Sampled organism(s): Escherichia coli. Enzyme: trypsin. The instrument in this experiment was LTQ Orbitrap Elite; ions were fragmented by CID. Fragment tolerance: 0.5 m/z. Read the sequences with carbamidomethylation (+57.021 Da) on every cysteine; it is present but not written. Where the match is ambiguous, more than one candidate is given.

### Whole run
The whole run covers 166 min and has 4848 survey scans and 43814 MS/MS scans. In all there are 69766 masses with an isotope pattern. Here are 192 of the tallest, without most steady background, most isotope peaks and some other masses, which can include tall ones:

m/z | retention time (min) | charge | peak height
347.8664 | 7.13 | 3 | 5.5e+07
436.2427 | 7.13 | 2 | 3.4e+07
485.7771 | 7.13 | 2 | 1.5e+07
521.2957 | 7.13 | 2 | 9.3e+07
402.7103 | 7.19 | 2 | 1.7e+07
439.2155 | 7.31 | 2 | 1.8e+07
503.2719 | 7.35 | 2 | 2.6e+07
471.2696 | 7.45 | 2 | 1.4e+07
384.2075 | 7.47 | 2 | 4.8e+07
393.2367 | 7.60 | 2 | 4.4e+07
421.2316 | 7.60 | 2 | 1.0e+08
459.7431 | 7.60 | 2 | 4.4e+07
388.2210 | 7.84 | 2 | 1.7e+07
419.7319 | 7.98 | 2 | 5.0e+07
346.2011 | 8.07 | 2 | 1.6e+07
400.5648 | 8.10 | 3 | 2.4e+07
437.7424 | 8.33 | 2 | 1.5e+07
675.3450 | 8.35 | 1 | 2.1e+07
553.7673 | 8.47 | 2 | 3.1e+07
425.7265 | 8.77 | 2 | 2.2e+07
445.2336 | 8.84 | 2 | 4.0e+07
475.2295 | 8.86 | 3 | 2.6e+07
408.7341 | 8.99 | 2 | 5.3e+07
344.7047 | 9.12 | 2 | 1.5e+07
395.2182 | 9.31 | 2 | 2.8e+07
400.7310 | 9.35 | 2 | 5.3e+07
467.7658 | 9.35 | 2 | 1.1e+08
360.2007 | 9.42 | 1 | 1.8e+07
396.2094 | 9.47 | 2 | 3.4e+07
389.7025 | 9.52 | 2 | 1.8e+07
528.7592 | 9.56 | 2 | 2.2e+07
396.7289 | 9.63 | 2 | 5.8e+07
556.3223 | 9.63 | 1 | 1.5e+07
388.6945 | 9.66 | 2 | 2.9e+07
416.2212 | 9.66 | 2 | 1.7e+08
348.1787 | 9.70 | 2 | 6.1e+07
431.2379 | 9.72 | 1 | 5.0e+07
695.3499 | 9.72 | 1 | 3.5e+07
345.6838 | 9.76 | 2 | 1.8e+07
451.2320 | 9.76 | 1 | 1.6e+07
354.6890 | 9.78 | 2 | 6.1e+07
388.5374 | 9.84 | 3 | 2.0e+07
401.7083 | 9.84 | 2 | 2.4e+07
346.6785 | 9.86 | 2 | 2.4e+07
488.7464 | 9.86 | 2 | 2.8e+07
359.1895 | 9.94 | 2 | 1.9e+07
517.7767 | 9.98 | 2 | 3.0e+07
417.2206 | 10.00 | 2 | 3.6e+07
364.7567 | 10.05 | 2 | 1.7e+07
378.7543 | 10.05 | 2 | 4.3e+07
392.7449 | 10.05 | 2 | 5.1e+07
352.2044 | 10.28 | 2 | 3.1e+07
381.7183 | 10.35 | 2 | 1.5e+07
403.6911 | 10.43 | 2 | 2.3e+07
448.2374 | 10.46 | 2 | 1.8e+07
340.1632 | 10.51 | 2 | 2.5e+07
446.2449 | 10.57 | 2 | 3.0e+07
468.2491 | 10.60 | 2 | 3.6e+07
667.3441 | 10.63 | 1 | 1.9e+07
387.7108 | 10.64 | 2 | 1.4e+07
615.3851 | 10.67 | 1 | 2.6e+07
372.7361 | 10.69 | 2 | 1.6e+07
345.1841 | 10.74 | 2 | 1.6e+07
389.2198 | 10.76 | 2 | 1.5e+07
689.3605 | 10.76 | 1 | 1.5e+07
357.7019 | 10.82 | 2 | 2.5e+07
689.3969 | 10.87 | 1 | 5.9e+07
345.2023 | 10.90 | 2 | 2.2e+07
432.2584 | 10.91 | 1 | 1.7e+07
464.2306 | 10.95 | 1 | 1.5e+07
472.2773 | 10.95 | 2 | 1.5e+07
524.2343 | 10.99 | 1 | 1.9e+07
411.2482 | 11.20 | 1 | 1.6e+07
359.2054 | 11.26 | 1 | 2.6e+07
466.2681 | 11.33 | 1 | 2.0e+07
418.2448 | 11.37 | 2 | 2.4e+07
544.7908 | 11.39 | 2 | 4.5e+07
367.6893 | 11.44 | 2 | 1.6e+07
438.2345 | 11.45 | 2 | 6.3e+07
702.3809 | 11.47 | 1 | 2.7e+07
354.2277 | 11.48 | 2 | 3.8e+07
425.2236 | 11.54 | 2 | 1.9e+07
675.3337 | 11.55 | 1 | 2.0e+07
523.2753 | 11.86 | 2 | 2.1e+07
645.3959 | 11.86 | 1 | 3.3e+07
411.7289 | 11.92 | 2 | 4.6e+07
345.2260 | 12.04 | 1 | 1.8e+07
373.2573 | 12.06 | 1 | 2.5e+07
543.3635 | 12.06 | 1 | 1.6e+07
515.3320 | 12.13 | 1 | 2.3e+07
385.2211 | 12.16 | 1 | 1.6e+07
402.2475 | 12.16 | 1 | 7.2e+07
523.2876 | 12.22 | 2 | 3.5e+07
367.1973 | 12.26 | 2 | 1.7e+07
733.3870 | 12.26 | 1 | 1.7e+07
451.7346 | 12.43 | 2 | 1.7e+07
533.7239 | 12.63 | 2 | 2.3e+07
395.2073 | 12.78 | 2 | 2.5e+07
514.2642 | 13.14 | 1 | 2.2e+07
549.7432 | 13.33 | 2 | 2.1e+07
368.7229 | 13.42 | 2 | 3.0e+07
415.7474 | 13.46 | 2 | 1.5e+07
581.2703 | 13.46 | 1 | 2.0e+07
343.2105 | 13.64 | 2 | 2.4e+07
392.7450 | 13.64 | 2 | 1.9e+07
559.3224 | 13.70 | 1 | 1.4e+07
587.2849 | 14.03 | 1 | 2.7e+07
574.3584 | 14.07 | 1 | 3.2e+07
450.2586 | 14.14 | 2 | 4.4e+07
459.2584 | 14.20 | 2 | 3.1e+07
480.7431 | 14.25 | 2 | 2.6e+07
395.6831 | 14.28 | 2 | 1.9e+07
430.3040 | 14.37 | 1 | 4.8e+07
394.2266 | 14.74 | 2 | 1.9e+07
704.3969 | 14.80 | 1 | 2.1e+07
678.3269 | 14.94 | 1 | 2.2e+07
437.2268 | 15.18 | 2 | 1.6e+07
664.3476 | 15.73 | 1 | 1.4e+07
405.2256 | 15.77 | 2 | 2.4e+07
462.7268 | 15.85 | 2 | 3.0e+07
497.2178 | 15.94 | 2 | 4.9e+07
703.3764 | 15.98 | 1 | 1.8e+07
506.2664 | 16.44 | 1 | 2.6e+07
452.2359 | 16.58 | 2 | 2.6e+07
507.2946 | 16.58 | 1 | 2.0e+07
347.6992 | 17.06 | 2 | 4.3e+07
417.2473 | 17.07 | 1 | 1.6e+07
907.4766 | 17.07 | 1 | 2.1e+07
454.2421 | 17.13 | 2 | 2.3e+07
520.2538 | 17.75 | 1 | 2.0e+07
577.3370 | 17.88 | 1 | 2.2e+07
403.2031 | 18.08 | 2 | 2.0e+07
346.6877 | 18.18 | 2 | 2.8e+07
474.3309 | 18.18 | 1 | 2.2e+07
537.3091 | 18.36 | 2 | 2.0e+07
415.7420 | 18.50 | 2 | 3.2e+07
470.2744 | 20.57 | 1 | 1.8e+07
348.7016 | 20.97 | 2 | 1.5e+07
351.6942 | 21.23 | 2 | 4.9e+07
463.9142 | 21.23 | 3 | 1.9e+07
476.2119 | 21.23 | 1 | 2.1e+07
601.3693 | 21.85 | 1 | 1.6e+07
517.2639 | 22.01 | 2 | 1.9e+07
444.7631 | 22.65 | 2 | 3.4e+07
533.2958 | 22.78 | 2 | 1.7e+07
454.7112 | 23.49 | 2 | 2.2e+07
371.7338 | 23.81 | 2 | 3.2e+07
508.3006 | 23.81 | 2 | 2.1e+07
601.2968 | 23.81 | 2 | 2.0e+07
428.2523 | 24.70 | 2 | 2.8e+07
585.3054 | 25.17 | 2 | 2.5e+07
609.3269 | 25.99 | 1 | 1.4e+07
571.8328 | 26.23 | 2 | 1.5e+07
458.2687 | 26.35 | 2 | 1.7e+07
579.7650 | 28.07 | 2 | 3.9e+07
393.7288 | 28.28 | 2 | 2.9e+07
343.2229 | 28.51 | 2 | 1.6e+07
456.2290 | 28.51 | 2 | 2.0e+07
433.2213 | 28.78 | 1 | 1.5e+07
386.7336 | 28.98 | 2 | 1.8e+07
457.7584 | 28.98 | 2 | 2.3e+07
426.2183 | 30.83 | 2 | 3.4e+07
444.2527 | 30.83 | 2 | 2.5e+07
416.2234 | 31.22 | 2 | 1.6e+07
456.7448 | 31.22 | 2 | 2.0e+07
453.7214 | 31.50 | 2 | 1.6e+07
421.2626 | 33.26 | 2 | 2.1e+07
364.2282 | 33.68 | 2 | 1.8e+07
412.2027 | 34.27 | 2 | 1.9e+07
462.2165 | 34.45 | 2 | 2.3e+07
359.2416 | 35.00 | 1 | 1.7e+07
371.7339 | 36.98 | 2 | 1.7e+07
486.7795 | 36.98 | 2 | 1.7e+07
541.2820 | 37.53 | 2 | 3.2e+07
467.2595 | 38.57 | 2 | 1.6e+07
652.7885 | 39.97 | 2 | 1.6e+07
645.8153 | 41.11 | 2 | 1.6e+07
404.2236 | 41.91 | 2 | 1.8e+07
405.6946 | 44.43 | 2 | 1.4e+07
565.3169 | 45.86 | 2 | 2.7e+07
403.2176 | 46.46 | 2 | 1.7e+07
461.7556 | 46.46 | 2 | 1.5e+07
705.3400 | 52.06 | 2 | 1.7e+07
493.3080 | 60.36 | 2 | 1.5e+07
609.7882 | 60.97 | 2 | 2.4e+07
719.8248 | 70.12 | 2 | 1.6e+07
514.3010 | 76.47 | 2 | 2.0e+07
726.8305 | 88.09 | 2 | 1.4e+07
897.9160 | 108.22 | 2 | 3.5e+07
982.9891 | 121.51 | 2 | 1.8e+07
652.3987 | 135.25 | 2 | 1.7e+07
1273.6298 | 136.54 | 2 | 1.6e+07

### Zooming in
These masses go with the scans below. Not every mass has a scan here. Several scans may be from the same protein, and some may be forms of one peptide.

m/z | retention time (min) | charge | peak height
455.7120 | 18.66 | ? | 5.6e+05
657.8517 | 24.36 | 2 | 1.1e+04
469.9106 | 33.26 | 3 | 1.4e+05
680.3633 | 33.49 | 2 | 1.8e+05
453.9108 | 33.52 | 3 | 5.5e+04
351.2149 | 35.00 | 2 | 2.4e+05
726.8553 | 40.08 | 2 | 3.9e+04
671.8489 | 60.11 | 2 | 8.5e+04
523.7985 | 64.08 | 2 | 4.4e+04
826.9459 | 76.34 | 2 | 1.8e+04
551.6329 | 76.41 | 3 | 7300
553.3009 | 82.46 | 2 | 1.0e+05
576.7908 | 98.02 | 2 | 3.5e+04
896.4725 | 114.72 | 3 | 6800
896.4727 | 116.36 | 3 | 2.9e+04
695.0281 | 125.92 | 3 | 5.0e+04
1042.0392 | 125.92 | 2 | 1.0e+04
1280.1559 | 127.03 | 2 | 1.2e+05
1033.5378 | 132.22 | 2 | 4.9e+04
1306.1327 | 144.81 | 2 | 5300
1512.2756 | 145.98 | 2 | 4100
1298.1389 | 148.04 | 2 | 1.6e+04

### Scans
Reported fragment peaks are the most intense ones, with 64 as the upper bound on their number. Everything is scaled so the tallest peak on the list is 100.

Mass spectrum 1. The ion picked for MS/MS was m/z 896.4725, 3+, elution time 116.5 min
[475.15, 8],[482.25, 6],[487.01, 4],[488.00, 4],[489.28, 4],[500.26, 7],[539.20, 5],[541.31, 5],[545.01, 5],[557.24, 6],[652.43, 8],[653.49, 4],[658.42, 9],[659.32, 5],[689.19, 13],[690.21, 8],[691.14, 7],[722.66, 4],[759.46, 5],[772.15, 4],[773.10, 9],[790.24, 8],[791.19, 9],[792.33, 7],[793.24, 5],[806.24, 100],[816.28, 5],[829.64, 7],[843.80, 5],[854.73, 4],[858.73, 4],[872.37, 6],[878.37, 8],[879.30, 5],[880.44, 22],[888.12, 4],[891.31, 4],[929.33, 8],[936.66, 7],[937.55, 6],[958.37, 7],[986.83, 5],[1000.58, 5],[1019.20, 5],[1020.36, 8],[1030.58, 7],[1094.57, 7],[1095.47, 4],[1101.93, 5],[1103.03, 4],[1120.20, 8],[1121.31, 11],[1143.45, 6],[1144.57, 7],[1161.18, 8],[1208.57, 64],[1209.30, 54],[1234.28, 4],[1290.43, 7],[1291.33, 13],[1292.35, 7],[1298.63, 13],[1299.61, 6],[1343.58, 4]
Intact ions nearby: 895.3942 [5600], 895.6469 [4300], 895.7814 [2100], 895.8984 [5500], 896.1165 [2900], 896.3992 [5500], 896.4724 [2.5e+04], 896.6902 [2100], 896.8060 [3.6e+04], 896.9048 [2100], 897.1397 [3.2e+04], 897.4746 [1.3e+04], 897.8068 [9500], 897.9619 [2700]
Labelled peaks: y14++ (689.19), y16++ (773.10), y17++ (829.64), y18++ (880.44), y19++ (936.66), y22++ (1094.57), y24++ (1208.57), y24+++ (806.24), b5 (500.26), b6 (557.24), b8 (816.28), b9 (929.33), b10 (1030.58), b11 (1143.45), b5-H2O (482.25)
Shortlist:
1) SAIPMGCVLTLPATGSESNAGAVISRK, 0.90

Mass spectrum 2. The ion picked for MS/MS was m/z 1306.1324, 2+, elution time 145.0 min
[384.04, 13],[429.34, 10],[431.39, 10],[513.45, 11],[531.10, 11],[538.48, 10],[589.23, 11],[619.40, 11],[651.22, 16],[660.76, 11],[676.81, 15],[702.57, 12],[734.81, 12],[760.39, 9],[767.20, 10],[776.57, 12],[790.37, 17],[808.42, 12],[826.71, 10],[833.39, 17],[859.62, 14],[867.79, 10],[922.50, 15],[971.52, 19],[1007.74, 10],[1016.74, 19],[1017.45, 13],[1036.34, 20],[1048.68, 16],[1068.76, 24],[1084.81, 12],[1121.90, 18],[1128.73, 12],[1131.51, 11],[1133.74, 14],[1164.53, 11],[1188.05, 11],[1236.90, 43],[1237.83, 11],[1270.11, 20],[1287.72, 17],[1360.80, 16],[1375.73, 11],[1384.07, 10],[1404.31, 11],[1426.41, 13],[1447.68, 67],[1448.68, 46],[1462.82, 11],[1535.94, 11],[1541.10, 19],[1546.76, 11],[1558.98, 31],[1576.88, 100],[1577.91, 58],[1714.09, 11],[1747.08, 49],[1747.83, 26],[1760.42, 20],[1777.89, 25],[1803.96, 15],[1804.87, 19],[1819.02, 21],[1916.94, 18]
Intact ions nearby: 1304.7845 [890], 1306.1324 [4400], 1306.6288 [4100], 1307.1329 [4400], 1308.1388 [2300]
Labelled peaks: y4 (431.39), y7 (776.57), y9 (1068.76), y11 (1236.90), y13 (1447.68), y14 (1576.88), y16 (1747.08), y17 (1803.96), b7 (808.42), b9 (922.50), b11 (1164.53), b13 (1375.73), b7-H2O (790.37), b10-H2O (1017.45), b17-NH3 (1819.02), a10 (1007.74), y11 M+1 (1237.83), y13 M+1 (1448.68), y14 M+1 (1577.91), y17 M+1 (1804.87)
Shortlist:
1) GM(ox)DVLEFGGIEPNPAYETLMNAVK, 0.90

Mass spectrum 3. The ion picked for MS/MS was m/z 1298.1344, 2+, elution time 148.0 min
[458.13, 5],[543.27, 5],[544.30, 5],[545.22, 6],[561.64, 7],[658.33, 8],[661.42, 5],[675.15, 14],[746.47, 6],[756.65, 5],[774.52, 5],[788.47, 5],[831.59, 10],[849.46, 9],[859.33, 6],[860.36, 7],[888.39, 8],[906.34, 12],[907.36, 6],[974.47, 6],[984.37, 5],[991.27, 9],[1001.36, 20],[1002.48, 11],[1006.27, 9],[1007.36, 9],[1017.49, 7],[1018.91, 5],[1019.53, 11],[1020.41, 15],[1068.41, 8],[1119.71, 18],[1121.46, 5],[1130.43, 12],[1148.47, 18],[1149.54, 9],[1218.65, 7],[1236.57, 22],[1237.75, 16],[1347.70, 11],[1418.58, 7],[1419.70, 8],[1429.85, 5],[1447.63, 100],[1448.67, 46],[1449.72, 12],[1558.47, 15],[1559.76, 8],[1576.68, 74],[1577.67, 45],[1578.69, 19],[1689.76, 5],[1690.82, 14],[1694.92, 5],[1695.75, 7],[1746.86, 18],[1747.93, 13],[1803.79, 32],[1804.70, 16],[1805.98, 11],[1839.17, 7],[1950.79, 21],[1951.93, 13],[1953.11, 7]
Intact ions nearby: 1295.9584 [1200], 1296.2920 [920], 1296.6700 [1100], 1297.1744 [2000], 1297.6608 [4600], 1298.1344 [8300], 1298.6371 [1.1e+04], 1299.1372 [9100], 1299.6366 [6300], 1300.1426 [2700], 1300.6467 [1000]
Relative to scan 2, this peptide measures about 16.00 Da lighter. The peaks in common include scan 2's y9, y11, y13, y14, y16 and y17. Moved by the same mass: scan 2's b9 to 906.34, b11 to 1148.47.
Labelled peaks: y9 (1068.41), y11 (1236.57), y13 (1447.63), y14 (1576.68), y15 (1689.76), y16 (1746.86), y17 (1803.79), y18 (1950.79), b8 (849.46), b9 (906.34), b10 (1019.53), b11 (1148.47), b16 (1690.82), y5-H2O (544.30), y5-NH3 (545.22), y6-NH3 (658.33), y10-H2O (1121.46), y11-H2O (1218.65), y14-NH3 (1559.76), b10-H2O (1001.36), b11-H2O (1130.43), b9 M+1 (907.36), b10-H2O M+1 (1002.48), b11 M+1 (1149.54), y11 M+1 (1237.75), y13 M+1 (1448.67), y14 M+1 (1577.67), y16 M+1 (1747.93), y17 M+1 (1804.70), y18 M+1 (1951.93)
Shortlist:
1) GMDVLEFGGIEPNPAYETLMNAVK, 0.90

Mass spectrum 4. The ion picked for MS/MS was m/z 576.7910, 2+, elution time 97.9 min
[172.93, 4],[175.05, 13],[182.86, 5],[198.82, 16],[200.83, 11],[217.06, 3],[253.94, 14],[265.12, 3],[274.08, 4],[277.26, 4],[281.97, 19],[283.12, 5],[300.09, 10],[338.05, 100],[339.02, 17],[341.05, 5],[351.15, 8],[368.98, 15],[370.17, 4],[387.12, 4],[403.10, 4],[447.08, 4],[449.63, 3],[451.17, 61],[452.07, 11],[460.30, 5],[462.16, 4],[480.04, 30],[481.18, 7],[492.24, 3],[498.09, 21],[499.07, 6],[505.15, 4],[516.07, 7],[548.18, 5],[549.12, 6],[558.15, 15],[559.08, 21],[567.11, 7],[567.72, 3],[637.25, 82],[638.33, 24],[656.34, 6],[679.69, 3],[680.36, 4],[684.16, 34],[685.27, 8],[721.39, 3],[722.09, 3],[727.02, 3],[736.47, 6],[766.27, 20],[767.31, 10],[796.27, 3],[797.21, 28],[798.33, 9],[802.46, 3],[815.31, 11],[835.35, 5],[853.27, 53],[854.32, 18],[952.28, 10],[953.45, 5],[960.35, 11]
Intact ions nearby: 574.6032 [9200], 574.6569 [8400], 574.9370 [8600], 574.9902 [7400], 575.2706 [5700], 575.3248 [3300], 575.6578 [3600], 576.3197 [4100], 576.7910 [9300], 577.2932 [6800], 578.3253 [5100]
Labelled peaks: y1 (175.05), y2 (338.05), y3 (451.17), y4 (637.25), y5 (766.27), y6 (853.27), y7 (952.28), b3 (300.09), b4 (387.12), b5 (516.07), b7 (815.31), y6-H2O (835.35), b3-H2O (281.97), b5-H2O (498.09), b6-H2O (684.16), b7-H2O (797.21), b8-H2O (960.35), a2 (172.93), precursor-H2O++ (567.72), y3 M+1 (452.07), b5-H2O M+1 (499.07), y4 M+1 (638.33), b6-H2O M+1 (685.27), y5 M+1 (767.31), b7-H2O M+1 (798.33), y6 M+1 (854.32), y7 M+1 (953.45)
Shortlist:
1) EAVSEWLYR, 0.99

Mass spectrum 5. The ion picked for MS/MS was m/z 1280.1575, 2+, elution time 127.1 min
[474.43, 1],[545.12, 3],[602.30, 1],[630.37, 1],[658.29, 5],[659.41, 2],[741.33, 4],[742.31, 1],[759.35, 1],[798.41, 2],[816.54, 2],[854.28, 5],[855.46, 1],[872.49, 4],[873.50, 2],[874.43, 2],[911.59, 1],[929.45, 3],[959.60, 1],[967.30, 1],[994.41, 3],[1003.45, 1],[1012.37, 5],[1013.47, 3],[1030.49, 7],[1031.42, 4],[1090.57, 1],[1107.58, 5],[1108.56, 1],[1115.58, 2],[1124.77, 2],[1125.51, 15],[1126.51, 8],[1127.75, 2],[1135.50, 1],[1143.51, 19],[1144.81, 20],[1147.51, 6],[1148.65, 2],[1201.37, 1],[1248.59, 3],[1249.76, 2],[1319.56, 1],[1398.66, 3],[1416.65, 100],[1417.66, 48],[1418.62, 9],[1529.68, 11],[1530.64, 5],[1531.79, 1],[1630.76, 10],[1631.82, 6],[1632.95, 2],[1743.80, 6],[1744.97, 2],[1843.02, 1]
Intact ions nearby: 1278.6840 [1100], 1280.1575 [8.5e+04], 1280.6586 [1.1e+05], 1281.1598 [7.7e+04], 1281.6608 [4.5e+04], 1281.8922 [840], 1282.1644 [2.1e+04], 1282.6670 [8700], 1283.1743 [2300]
Compared with scan 1, this peptide measures about 128.10 Da lighter. Shared peaks include scan 1's b9, b10 and b11. Moved by the same mass, divided by the ion's charge: that scan's y19++ to 872.49 (y18++ here), y24++ to 1144.81 (y23++ here).
Labelled peaks: y6 (602.30), y9 (874.43), y10 (1003.45), y12 (1147.51), y13 (1248.59), y15 (1416.65), y16 (1529.68), y17 (1630.76), y18 (1743.80), y18++ (872.49), y23++ (1144.81), b9 (929.45), b10 (1030.49), b11 (1143.51), y15-H2O (1398.66), b10-H2O (1012.37), b11-H2O (1125.51), b10 M+1 (1031.42), b11-H2O M+1 (1126.51), y12 M+1 (1148.65), y13 M+1 (1249.76), y15 M+1 (1417.66), y16 M+1 (1530.64), y17 M+1 (1631.82), y18 M+1 (1744.97)
Shortlist:
1) SAIPMGCVLTLPATGSESNAGAVISR, 0.99

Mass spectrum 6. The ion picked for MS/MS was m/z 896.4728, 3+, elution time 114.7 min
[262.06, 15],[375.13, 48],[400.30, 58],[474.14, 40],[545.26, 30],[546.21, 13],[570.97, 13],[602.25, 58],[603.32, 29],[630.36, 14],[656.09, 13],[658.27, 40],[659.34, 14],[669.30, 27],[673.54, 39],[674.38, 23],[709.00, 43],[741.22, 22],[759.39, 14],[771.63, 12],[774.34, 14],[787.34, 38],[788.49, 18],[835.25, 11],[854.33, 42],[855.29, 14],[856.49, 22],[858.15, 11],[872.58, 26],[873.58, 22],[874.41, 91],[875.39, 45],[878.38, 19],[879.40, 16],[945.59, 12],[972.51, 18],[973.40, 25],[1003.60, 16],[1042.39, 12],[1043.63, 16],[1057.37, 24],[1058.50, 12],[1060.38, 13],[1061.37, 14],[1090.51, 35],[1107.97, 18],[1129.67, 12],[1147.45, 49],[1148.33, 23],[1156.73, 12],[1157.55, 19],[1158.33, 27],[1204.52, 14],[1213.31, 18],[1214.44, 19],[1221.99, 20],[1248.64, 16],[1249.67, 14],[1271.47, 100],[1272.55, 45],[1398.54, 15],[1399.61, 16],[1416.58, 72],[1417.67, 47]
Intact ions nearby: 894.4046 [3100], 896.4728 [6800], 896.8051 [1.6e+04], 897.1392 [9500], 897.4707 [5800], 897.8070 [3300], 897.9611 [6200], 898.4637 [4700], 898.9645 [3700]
Against scan 5, the neutral mass is about 128.10 Da heavier. Shared peaks include scan 5's y6, y9, y12, y15 and y18++. Moved by the same mass: that scan's b9 to 1057.37 (b10 here).
Labelled peaks: y2 (262.06), y3 (375.13), y4 (474.14), y5 (545.26), y6 (602.25), y8 (787.34), y9 (874.41), y11 (1090.51), y12 (1147.45), y15 (1416.58), y15++ (709.00), y18++ (872.58), b4 (400.30), b10 (1057.37), b21++ (1043.63), b23++ (1107.97), b24++ (1157.55), y15-NH3 (1399.61), b25-H2O++ (1204.52), y5 M+1 (546.21), y6 M+1 (603.32), y8 M+1 (788.49), y9 M+1 (875.39), b10 M+1 (1058.50), y12 M+1 (1148.33), y15 M+1 (1417.67)
Shortlist:
1) KSAIPMGCVLTLPATGSESNAGAVISR, 0.99

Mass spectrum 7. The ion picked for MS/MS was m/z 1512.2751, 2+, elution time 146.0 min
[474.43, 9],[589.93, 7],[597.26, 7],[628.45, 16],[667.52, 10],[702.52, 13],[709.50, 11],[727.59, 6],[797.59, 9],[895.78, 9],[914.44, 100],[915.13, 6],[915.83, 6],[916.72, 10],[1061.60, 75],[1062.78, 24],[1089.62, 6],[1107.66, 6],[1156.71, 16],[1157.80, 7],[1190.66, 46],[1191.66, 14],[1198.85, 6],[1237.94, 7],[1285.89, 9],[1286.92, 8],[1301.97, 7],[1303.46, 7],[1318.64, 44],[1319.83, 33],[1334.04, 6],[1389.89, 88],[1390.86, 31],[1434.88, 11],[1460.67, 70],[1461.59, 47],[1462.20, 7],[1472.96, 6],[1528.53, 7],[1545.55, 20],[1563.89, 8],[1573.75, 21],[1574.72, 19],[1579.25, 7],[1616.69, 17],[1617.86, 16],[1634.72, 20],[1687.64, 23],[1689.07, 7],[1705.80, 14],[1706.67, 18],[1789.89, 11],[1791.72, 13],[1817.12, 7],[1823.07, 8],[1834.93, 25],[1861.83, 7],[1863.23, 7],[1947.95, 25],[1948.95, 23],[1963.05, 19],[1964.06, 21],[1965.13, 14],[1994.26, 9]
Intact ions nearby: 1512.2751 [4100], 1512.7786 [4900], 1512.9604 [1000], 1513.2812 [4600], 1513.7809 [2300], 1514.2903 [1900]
Labelled peaks: y4 (474.43), y6 (702.52), y8 (914.44), y9 (1061.60), y10 (1190.66), y11 (1318.64), y12 (1389.89), y13 (1460.67), y14 (1573.75), y16 (1789.89), y16++ (895.78), y18 (1947.95), b8 (727.59), b16 (1563.89), b17 (1634.72), b18 (1705.80), b20 (1963.05), b8-H2O (709.50), b14-H2O (1303.46), b17-H2O (1616.69), b19-NH3 (1817.12), a7 (628.45), y9 M+1 (1062.78), y10 M+1 (1191.66), y11 M+1 (1319.83), y12 M+1 (1390.86), y13 M+1 (1461.59), y14 M+1 (1574.72), b17-H2O M+1 (1617.86), b18 M+1 (1706.67), y18 M+1 (1948.95), b20 M+1 (1964.06)
Shortlist:
1) VIVSEAGASVYSASELAAQEFPDLDVSLR, 0.90

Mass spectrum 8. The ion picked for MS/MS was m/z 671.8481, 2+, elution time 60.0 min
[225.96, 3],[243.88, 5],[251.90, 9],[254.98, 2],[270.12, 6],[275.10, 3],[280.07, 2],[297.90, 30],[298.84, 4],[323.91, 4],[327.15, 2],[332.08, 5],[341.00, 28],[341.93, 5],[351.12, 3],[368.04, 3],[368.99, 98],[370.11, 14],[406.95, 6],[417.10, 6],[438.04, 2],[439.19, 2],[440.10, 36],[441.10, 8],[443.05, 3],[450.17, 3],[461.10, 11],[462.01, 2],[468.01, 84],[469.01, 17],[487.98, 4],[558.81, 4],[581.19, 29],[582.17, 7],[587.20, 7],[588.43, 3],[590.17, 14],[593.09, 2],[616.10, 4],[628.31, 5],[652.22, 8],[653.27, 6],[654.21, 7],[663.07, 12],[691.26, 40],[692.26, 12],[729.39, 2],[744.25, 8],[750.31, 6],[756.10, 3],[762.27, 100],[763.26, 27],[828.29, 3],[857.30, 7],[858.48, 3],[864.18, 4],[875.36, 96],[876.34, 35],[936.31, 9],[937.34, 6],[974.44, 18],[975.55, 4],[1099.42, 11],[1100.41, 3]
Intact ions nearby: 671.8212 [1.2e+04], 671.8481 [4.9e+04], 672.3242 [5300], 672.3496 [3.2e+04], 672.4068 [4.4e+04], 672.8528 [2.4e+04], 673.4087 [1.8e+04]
Labelled peaks: y2 (275.10), y3 (332.08), y4 (461.10), y5 (590.17), y6 (691.26), y7 (762.27), y8 (875.36), y9 (974.44), y11++ (558.81), b3 (297.90), b4 (368.99), b5 (468.01), b6 (581.19), b7 (652.22), y4-H2O (443.05), y7-H2O (744.25), y8-H2O (857.30), y11-NH3 (1099.42), b3-H2O (280.07), b4-H2O (351.12), b5-H2O (450.17), a3 (270.12), a4 (341.00), a5 (440.10), b4 M+1 (370.11), y4 M+1 (462.01), b5 M+1 (469.01), b6 M+1 (582.17), y6 M+1 (692.26), y7 M+1 (763.26), y8-H2O M+1 (858.48), y8 M+1 (876.34), y9 M+1 (975.55), y11-NH3 M+1 (1100.41)
Shortlist:
1) (pyro)-QDAAVLATEEGKK, 0.99

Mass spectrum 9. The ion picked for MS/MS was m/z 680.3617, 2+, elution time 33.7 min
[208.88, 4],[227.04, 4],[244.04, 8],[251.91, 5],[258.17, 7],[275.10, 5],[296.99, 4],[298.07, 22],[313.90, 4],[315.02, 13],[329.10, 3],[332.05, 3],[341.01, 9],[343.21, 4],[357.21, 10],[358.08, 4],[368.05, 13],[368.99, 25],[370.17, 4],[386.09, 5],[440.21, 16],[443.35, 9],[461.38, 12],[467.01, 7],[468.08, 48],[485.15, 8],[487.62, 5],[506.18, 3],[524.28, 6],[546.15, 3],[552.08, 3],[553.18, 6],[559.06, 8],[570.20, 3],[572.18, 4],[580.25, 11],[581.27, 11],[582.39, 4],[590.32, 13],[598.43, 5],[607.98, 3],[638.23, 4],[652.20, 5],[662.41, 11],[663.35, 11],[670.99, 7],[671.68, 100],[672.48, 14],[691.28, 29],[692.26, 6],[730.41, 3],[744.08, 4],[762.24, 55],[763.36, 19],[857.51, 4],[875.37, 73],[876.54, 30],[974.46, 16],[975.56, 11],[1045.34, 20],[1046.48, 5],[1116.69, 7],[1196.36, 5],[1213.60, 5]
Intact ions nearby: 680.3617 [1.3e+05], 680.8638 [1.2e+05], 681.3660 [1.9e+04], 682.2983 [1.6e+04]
Compared with scan 8, the neutral mass is about 17.03 Da heavier. Recurring here: that scan's y3, y4, y5, y6, y7, y8, y9 and y11++. Moved by the same mass: scan 8's b3 to 315.02, b4 to 386.09, b5 to 485.15.
Labelled peaks: y2 (275.10), y3 (332.05), y4 (461.38), y5 (590.32), y6 (691.28), y7 (762.24), y8 (875.37), y9 (974.46), y11 (1116.69), y11++ (559.06), b2 (244.04), b3 (315.02), b4 (386.09), b5 (485.15), y2-NH3 (258.17), y5-H2O (572.18), y8-H2O (857.51), b2-NH3 (227.04), b3-H2O (296.99), b3-NH3 (298.07), b4-H2O (368.05), b4-NH3 (368.99), b5-NH3 (468.08), b6-H2O (580.25), b6-NH3 (581.27), b7-NH3 (652.20), a6 (570.20), precursor-H2O++ (671.68), b4-NH3 M+1 (370.17), b6-NH3 M+1 (582.39), y6 M+1 (692.26), y7 M+1 (763.36), y8 M+1 (876.54), y9 M+1 (975.56)
Shortlist:
1) QDAAVLATEEGKK, 0.99

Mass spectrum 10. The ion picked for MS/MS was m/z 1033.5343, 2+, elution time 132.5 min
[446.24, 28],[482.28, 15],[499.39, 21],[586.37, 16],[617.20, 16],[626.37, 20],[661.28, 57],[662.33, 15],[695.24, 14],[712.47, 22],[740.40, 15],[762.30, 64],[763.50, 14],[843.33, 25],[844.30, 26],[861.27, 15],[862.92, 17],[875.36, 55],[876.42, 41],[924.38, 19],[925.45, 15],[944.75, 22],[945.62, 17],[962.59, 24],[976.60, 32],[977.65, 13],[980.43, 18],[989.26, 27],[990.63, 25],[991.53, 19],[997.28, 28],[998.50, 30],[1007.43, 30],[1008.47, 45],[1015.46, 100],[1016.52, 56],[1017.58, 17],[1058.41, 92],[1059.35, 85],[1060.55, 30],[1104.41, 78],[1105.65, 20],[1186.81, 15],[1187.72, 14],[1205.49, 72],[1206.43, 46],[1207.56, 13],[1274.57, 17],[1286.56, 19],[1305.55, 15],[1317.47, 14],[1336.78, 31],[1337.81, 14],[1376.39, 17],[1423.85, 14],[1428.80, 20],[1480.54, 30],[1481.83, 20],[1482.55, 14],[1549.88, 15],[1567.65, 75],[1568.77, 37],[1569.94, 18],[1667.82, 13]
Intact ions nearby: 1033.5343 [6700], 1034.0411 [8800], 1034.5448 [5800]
Labelled peaks: y3 (446.24), y5 (661.28), y6 (762.30), y7 (875.36), y8 (976.60), y10 (1104.41), y11 (1205.49), y12 (1336.78), y13 (1423.85), y14 (1480.54), y15 (1567.65), b5 (499.39), b6 (586.37), b9 (861.27), b5-NH3 (482.28), b7-NH3 (626.37), b9-H2O (843.33), b9-NH3 (844.30), b14-H2O (1286.56), y13++ or b8-H2O (712.47), b11-H2O or y9-H2O (1015.46), y5 M+1 (662.33), y8 M+1 (977.65), y11 M+1 (1206.43), y12 M+1 (1337.81), y15 M+1 (1568.77)
Shortlist:
1) TALNVSGSMTAGTLTSQWLK, 0.99

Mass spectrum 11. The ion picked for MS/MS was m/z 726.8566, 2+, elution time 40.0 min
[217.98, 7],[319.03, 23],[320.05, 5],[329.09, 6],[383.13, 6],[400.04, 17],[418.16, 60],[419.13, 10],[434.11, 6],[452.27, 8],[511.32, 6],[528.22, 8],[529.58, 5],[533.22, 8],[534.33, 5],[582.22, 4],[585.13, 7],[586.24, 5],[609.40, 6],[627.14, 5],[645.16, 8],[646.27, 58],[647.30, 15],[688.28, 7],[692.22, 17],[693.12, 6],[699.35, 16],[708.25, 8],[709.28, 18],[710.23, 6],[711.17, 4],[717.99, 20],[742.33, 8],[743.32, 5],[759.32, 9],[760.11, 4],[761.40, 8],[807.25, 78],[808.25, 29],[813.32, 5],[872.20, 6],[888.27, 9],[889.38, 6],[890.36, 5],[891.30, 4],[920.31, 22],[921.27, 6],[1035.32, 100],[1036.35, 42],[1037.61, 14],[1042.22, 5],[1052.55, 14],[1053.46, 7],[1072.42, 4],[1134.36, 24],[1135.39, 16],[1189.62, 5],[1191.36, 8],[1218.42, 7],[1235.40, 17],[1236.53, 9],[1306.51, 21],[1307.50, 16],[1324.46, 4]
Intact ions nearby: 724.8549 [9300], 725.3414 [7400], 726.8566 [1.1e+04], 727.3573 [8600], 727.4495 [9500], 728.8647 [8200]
Labelled peaks: y2 (217.98), y3 (319.03), y4 (418.16), y5 (533.22), y6 (646.27), y7 (761.40), b3 (434.11), b5 (692.22), b6 (807.25), b7 (920.31), b8 (1035.32), b9 (1134.36), b10 (1235.40), b11 (1306.51), b10-NH3 (1218.42), precursor-H2O++ (717.99), y4 M+1 (419.13), y6 M+1 (647.30), b5 M+1 (693.12), b6 M+1 (808.25), b7 M+1 (921.27), b8 M+1 (1036.35), b9 M+1 (1135.39), b10 M+1 (1236.53), b11 M+1 (1307.50)
Shortlist:
1) YNREEDIDVTAK, 0.99

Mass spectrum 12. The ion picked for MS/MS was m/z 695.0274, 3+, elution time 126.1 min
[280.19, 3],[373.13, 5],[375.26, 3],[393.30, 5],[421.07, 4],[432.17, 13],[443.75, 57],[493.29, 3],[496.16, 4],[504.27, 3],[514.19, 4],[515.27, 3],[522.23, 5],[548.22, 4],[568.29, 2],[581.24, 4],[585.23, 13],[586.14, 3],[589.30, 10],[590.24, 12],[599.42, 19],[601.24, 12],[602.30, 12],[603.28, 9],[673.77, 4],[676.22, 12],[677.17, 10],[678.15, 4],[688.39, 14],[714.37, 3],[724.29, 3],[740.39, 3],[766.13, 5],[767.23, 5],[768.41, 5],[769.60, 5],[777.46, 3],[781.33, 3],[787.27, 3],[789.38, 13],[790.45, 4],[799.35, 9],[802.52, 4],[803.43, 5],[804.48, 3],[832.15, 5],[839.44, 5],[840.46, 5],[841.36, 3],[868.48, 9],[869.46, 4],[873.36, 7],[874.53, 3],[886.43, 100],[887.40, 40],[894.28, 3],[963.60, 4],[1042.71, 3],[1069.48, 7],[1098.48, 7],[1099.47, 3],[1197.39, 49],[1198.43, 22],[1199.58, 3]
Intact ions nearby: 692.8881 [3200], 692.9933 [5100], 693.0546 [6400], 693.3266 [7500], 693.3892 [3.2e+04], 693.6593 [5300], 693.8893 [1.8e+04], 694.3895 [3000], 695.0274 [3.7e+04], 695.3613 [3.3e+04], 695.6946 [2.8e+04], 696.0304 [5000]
Labelled peaks: y3 (373.13), y5 (589.30), y6 (688.39), y7 (789.38), y8 (886.43), y8++ (443.75), y9++ (493.29), y14++ (781.33), b4 (421.07), b8 (894.28), b10 (1098.48), b11 (1197.39), b11++ (599.42), y8-H2O (868.48), b11-H2O++ (590.24), y7 M+1 (790.45), y8 M+1 (887.40), b10 M+1 (1099.47), b11 M+1 (1198.43)
Shortlist:
1) ASDFTDEKFGVPTVTDIIK, 0.99

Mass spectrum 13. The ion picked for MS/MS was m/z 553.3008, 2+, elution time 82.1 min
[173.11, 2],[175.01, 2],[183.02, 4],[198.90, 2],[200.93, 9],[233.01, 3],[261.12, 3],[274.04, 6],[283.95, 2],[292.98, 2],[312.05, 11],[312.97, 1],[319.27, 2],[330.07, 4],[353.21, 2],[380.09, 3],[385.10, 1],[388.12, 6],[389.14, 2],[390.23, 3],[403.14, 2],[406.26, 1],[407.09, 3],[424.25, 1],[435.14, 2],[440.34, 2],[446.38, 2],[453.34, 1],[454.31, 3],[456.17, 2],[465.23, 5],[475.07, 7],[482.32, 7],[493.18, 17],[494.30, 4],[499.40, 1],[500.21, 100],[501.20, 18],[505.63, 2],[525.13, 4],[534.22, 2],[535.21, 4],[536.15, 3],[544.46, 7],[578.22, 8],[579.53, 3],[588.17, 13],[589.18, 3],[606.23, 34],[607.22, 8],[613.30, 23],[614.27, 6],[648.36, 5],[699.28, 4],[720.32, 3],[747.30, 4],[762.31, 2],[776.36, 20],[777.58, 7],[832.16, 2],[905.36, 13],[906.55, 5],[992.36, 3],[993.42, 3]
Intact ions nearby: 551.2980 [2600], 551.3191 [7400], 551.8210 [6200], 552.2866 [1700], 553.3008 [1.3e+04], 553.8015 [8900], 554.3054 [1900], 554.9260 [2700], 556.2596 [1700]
Labelled peaks: y1 (175.01), y2 (274.04), y3 (403.14), y4 (500.21), y5 (613.30), y6 (776.36), y7 (905.36), y8 (992.36), b2 (200.93), b3 (330.07), b4 (493.18), b5 (606.23), b2-H2O (183.02), b3-H2O (312.05), b4-H2O (475.07), b5-H2O (588.17), a2 (173.11), a4 (465.23), a5 (578.22), b4 M+1 (494.30), y4 M+1 (501.20), b5-H2O M+1 (589.18), b5 M+1 (607.22), y5 M+1 (614.27), y7 M+1 (906.55)
Shortlist:
1) LSEYLPEVR, 0.99

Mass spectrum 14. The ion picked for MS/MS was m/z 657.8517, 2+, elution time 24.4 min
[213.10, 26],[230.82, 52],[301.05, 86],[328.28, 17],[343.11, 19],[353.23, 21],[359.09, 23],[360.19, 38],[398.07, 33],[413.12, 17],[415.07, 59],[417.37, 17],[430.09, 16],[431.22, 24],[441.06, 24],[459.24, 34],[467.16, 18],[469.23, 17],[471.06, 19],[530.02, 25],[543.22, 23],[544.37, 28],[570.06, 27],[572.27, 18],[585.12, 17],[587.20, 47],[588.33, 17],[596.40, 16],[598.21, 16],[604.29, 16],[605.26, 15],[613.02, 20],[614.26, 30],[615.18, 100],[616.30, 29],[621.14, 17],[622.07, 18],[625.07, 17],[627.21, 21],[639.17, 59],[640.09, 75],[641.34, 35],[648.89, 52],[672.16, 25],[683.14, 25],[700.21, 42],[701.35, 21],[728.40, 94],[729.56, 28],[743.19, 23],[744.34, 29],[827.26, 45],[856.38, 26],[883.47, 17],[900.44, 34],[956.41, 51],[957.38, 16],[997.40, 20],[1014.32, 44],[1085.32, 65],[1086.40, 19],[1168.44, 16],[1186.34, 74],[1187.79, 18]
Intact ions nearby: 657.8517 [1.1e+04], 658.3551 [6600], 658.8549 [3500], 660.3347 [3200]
Labelled peaks: y3 (301.05), y4 (415.07), y5 (544.37), y6 (615.18), y7 (728.40), y8 (827.26), y9 (956.41), y10 (1085.32), y10++ (543.22), y11 (1186.34), b3 (359.09), b5 (587.20), b6 (700.21), b8 (900.44), b9 (1014.32), b11 (1168.44), y6-NH3 (598.21), b2-NH3 (213.10), b4-NH3 (471.06), b5-NH3 (570.06), b6-NH3 (683.14), b9-NH3 (997.40), precursor-H2O++ (648.89), b5 M+1 (588.33), y6 M+1 (616.30), b6 M+1 (701.35), y7 M+1 (729.56), y9 M+1 (957.38), y10 M+1 (1086.40)
Shortlist:
1) KTEEVIAENPGK, 0.99

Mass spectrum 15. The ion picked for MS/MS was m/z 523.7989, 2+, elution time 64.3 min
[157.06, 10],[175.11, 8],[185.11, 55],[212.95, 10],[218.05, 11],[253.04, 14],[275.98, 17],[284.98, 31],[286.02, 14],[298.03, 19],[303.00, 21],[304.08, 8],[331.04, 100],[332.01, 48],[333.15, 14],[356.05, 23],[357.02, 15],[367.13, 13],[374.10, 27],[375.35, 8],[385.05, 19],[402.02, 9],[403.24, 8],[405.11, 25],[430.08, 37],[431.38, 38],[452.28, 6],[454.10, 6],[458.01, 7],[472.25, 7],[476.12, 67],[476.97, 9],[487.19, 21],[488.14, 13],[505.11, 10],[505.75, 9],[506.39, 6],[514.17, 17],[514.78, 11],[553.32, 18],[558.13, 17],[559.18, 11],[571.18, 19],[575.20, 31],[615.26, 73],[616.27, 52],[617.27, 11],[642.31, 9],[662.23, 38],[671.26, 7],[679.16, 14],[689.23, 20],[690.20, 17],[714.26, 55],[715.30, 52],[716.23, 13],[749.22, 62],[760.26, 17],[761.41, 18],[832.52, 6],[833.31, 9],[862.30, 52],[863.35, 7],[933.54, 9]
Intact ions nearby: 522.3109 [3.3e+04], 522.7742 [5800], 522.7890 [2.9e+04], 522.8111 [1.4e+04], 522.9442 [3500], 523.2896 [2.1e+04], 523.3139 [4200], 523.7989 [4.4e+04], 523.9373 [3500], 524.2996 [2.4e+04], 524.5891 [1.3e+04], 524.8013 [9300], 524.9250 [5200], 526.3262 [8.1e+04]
Labelled peaks: y1 (175.11), y2 (275.98), y3 (405.11), y4 (476.12), y5 (575.20), y6 (662.23), y7 (749.22), y8 (862.30), b2 (185.11), b3 (298.03), b4 (385.05), b5 (472.25), b6 (571.18), b7 (642.31), y4-H2O (458.01), y5-NH3 (558.13), b4-H2O (367.13), b5-H2O (454.10), a2 or y1-H2O (157.06), precursor-H2O++ (514.78), y4 M+1 (476.97), y8 M+1 (863.35)
Shortlist:
1) IALSSVAETR, 0.99

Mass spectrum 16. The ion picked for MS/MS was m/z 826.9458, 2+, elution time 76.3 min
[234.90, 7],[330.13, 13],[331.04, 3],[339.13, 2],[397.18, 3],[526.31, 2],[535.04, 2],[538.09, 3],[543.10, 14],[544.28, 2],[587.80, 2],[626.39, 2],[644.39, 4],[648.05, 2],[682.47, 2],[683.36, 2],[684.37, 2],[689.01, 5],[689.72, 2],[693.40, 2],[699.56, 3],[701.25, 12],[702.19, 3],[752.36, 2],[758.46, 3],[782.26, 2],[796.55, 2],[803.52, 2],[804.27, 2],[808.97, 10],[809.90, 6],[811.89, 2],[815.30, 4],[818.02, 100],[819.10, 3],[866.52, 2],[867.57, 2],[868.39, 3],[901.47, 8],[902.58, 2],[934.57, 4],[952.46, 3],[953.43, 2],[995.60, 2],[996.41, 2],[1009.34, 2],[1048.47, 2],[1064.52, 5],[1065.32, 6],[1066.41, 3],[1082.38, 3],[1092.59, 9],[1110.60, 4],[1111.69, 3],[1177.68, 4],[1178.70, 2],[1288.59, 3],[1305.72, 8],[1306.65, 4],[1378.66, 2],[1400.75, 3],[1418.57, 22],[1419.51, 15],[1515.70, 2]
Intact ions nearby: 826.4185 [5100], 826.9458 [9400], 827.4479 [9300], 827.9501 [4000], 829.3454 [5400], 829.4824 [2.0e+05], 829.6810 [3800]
Labelled peaks: y5 (543.10), y6 (644.39), y7 (701.25), y9 (901.47), y10 (1064.52), y11 (1177.68), y12 (1305.72), y13 (1418.57), y14++ (758.46), b8 (952.46), b9 (1009.34), b10 (1110.60), b13 (1378.66), y12-NH3 (1288.59), y13-H2O (1400.75), b3-H2O (330.13), b8-H2O (934.57), b10-H2O (1092.59), precursor-H2O++ (818.02), y5 M+1 (544.28), y7 M+1 (702.19), y9 M+1 (902.58), b8 M+1 (953.43), b10 M+1 (1111.69), y11 M+1 (1178.70), y12 M+1 (1306.65), y13 M+1 (1419.51)
Shortlist:
1) HPLQLYSLGTPNGQK, 0.99

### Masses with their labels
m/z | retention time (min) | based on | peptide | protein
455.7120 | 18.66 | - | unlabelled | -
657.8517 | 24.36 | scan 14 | KTEEVIAENPGK | gnd
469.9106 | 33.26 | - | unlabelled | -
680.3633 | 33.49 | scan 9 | QDAAVLATEEGKK | fliL
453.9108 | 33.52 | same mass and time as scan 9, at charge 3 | QDAAVLATEEGKK | fliL
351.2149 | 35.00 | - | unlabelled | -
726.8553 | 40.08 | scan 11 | YNREEDIDVTAK | yegD
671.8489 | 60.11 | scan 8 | (pyro)-QDAAVLATEEGKK | fliL
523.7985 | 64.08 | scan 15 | IALSSVAETR | yegD
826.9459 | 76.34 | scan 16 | HPLQLYSLGTPNGQK | yghU
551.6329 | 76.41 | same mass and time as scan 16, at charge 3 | HPLQLYSLGTPNGQK | yghU
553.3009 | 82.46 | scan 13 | LSEYLPEVR | fliL
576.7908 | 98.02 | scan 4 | EAVSEWLYR | yegD
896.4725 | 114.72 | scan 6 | KSAIPMGCVLTLPATGSESNAGAVISR | yqhD
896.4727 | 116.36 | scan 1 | SAIPMGCVLTLPATGSESNAGAVISRK | yqhD
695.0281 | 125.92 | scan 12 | ASDFTDEKFGVPTVTDIIK | yhgF
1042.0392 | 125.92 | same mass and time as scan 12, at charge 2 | ASDFTDEKFGVPTVTDIIK | yhgF
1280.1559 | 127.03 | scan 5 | SAIPMGCVLTLPATGSESNAGAVISR | yqhD
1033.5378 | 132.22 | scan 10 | TALNVSGSMTAGTLTSQWLK | tcyP
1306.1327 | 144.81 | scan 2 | GM(ox)DVLEFGGIEPNPAYETLMNAVK | yqhD
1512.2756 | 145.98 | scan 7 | VIVSEAGASVYSASELAAQEFPDLDVSLR | yhgF
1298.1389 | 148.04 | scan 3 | GMDVLEFGGIEPNPAYETLMNAVK | yqhD

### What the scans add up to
- Scans 1, 2, 3, 5 and 6: 4 peptides of NADPH-dependent aldehyde reductase YqhD (yqhD, Q46856). These scans cover residues 56-79 and 128-155 of its 387 residues.
- Scans 4, 11 and 15: 3 peptides of Uncharacterized chaperone protein YegD (yegD, P36928). These scans cover residues 44-52, 73-84 and 346-355 of its 450 residues.
- Scans 7 and 12: 2 peptides of Protein YhgF (yhgF, P46837). These scans cover residues 413-441 and 602-620 of its 773 residues.
- Scans 8, 9 and 13: 2 peptides of Flagellar protein FliL (fliL, P0ABY0). These scans cover residues 90-98 and 108-120 of its 154 residues.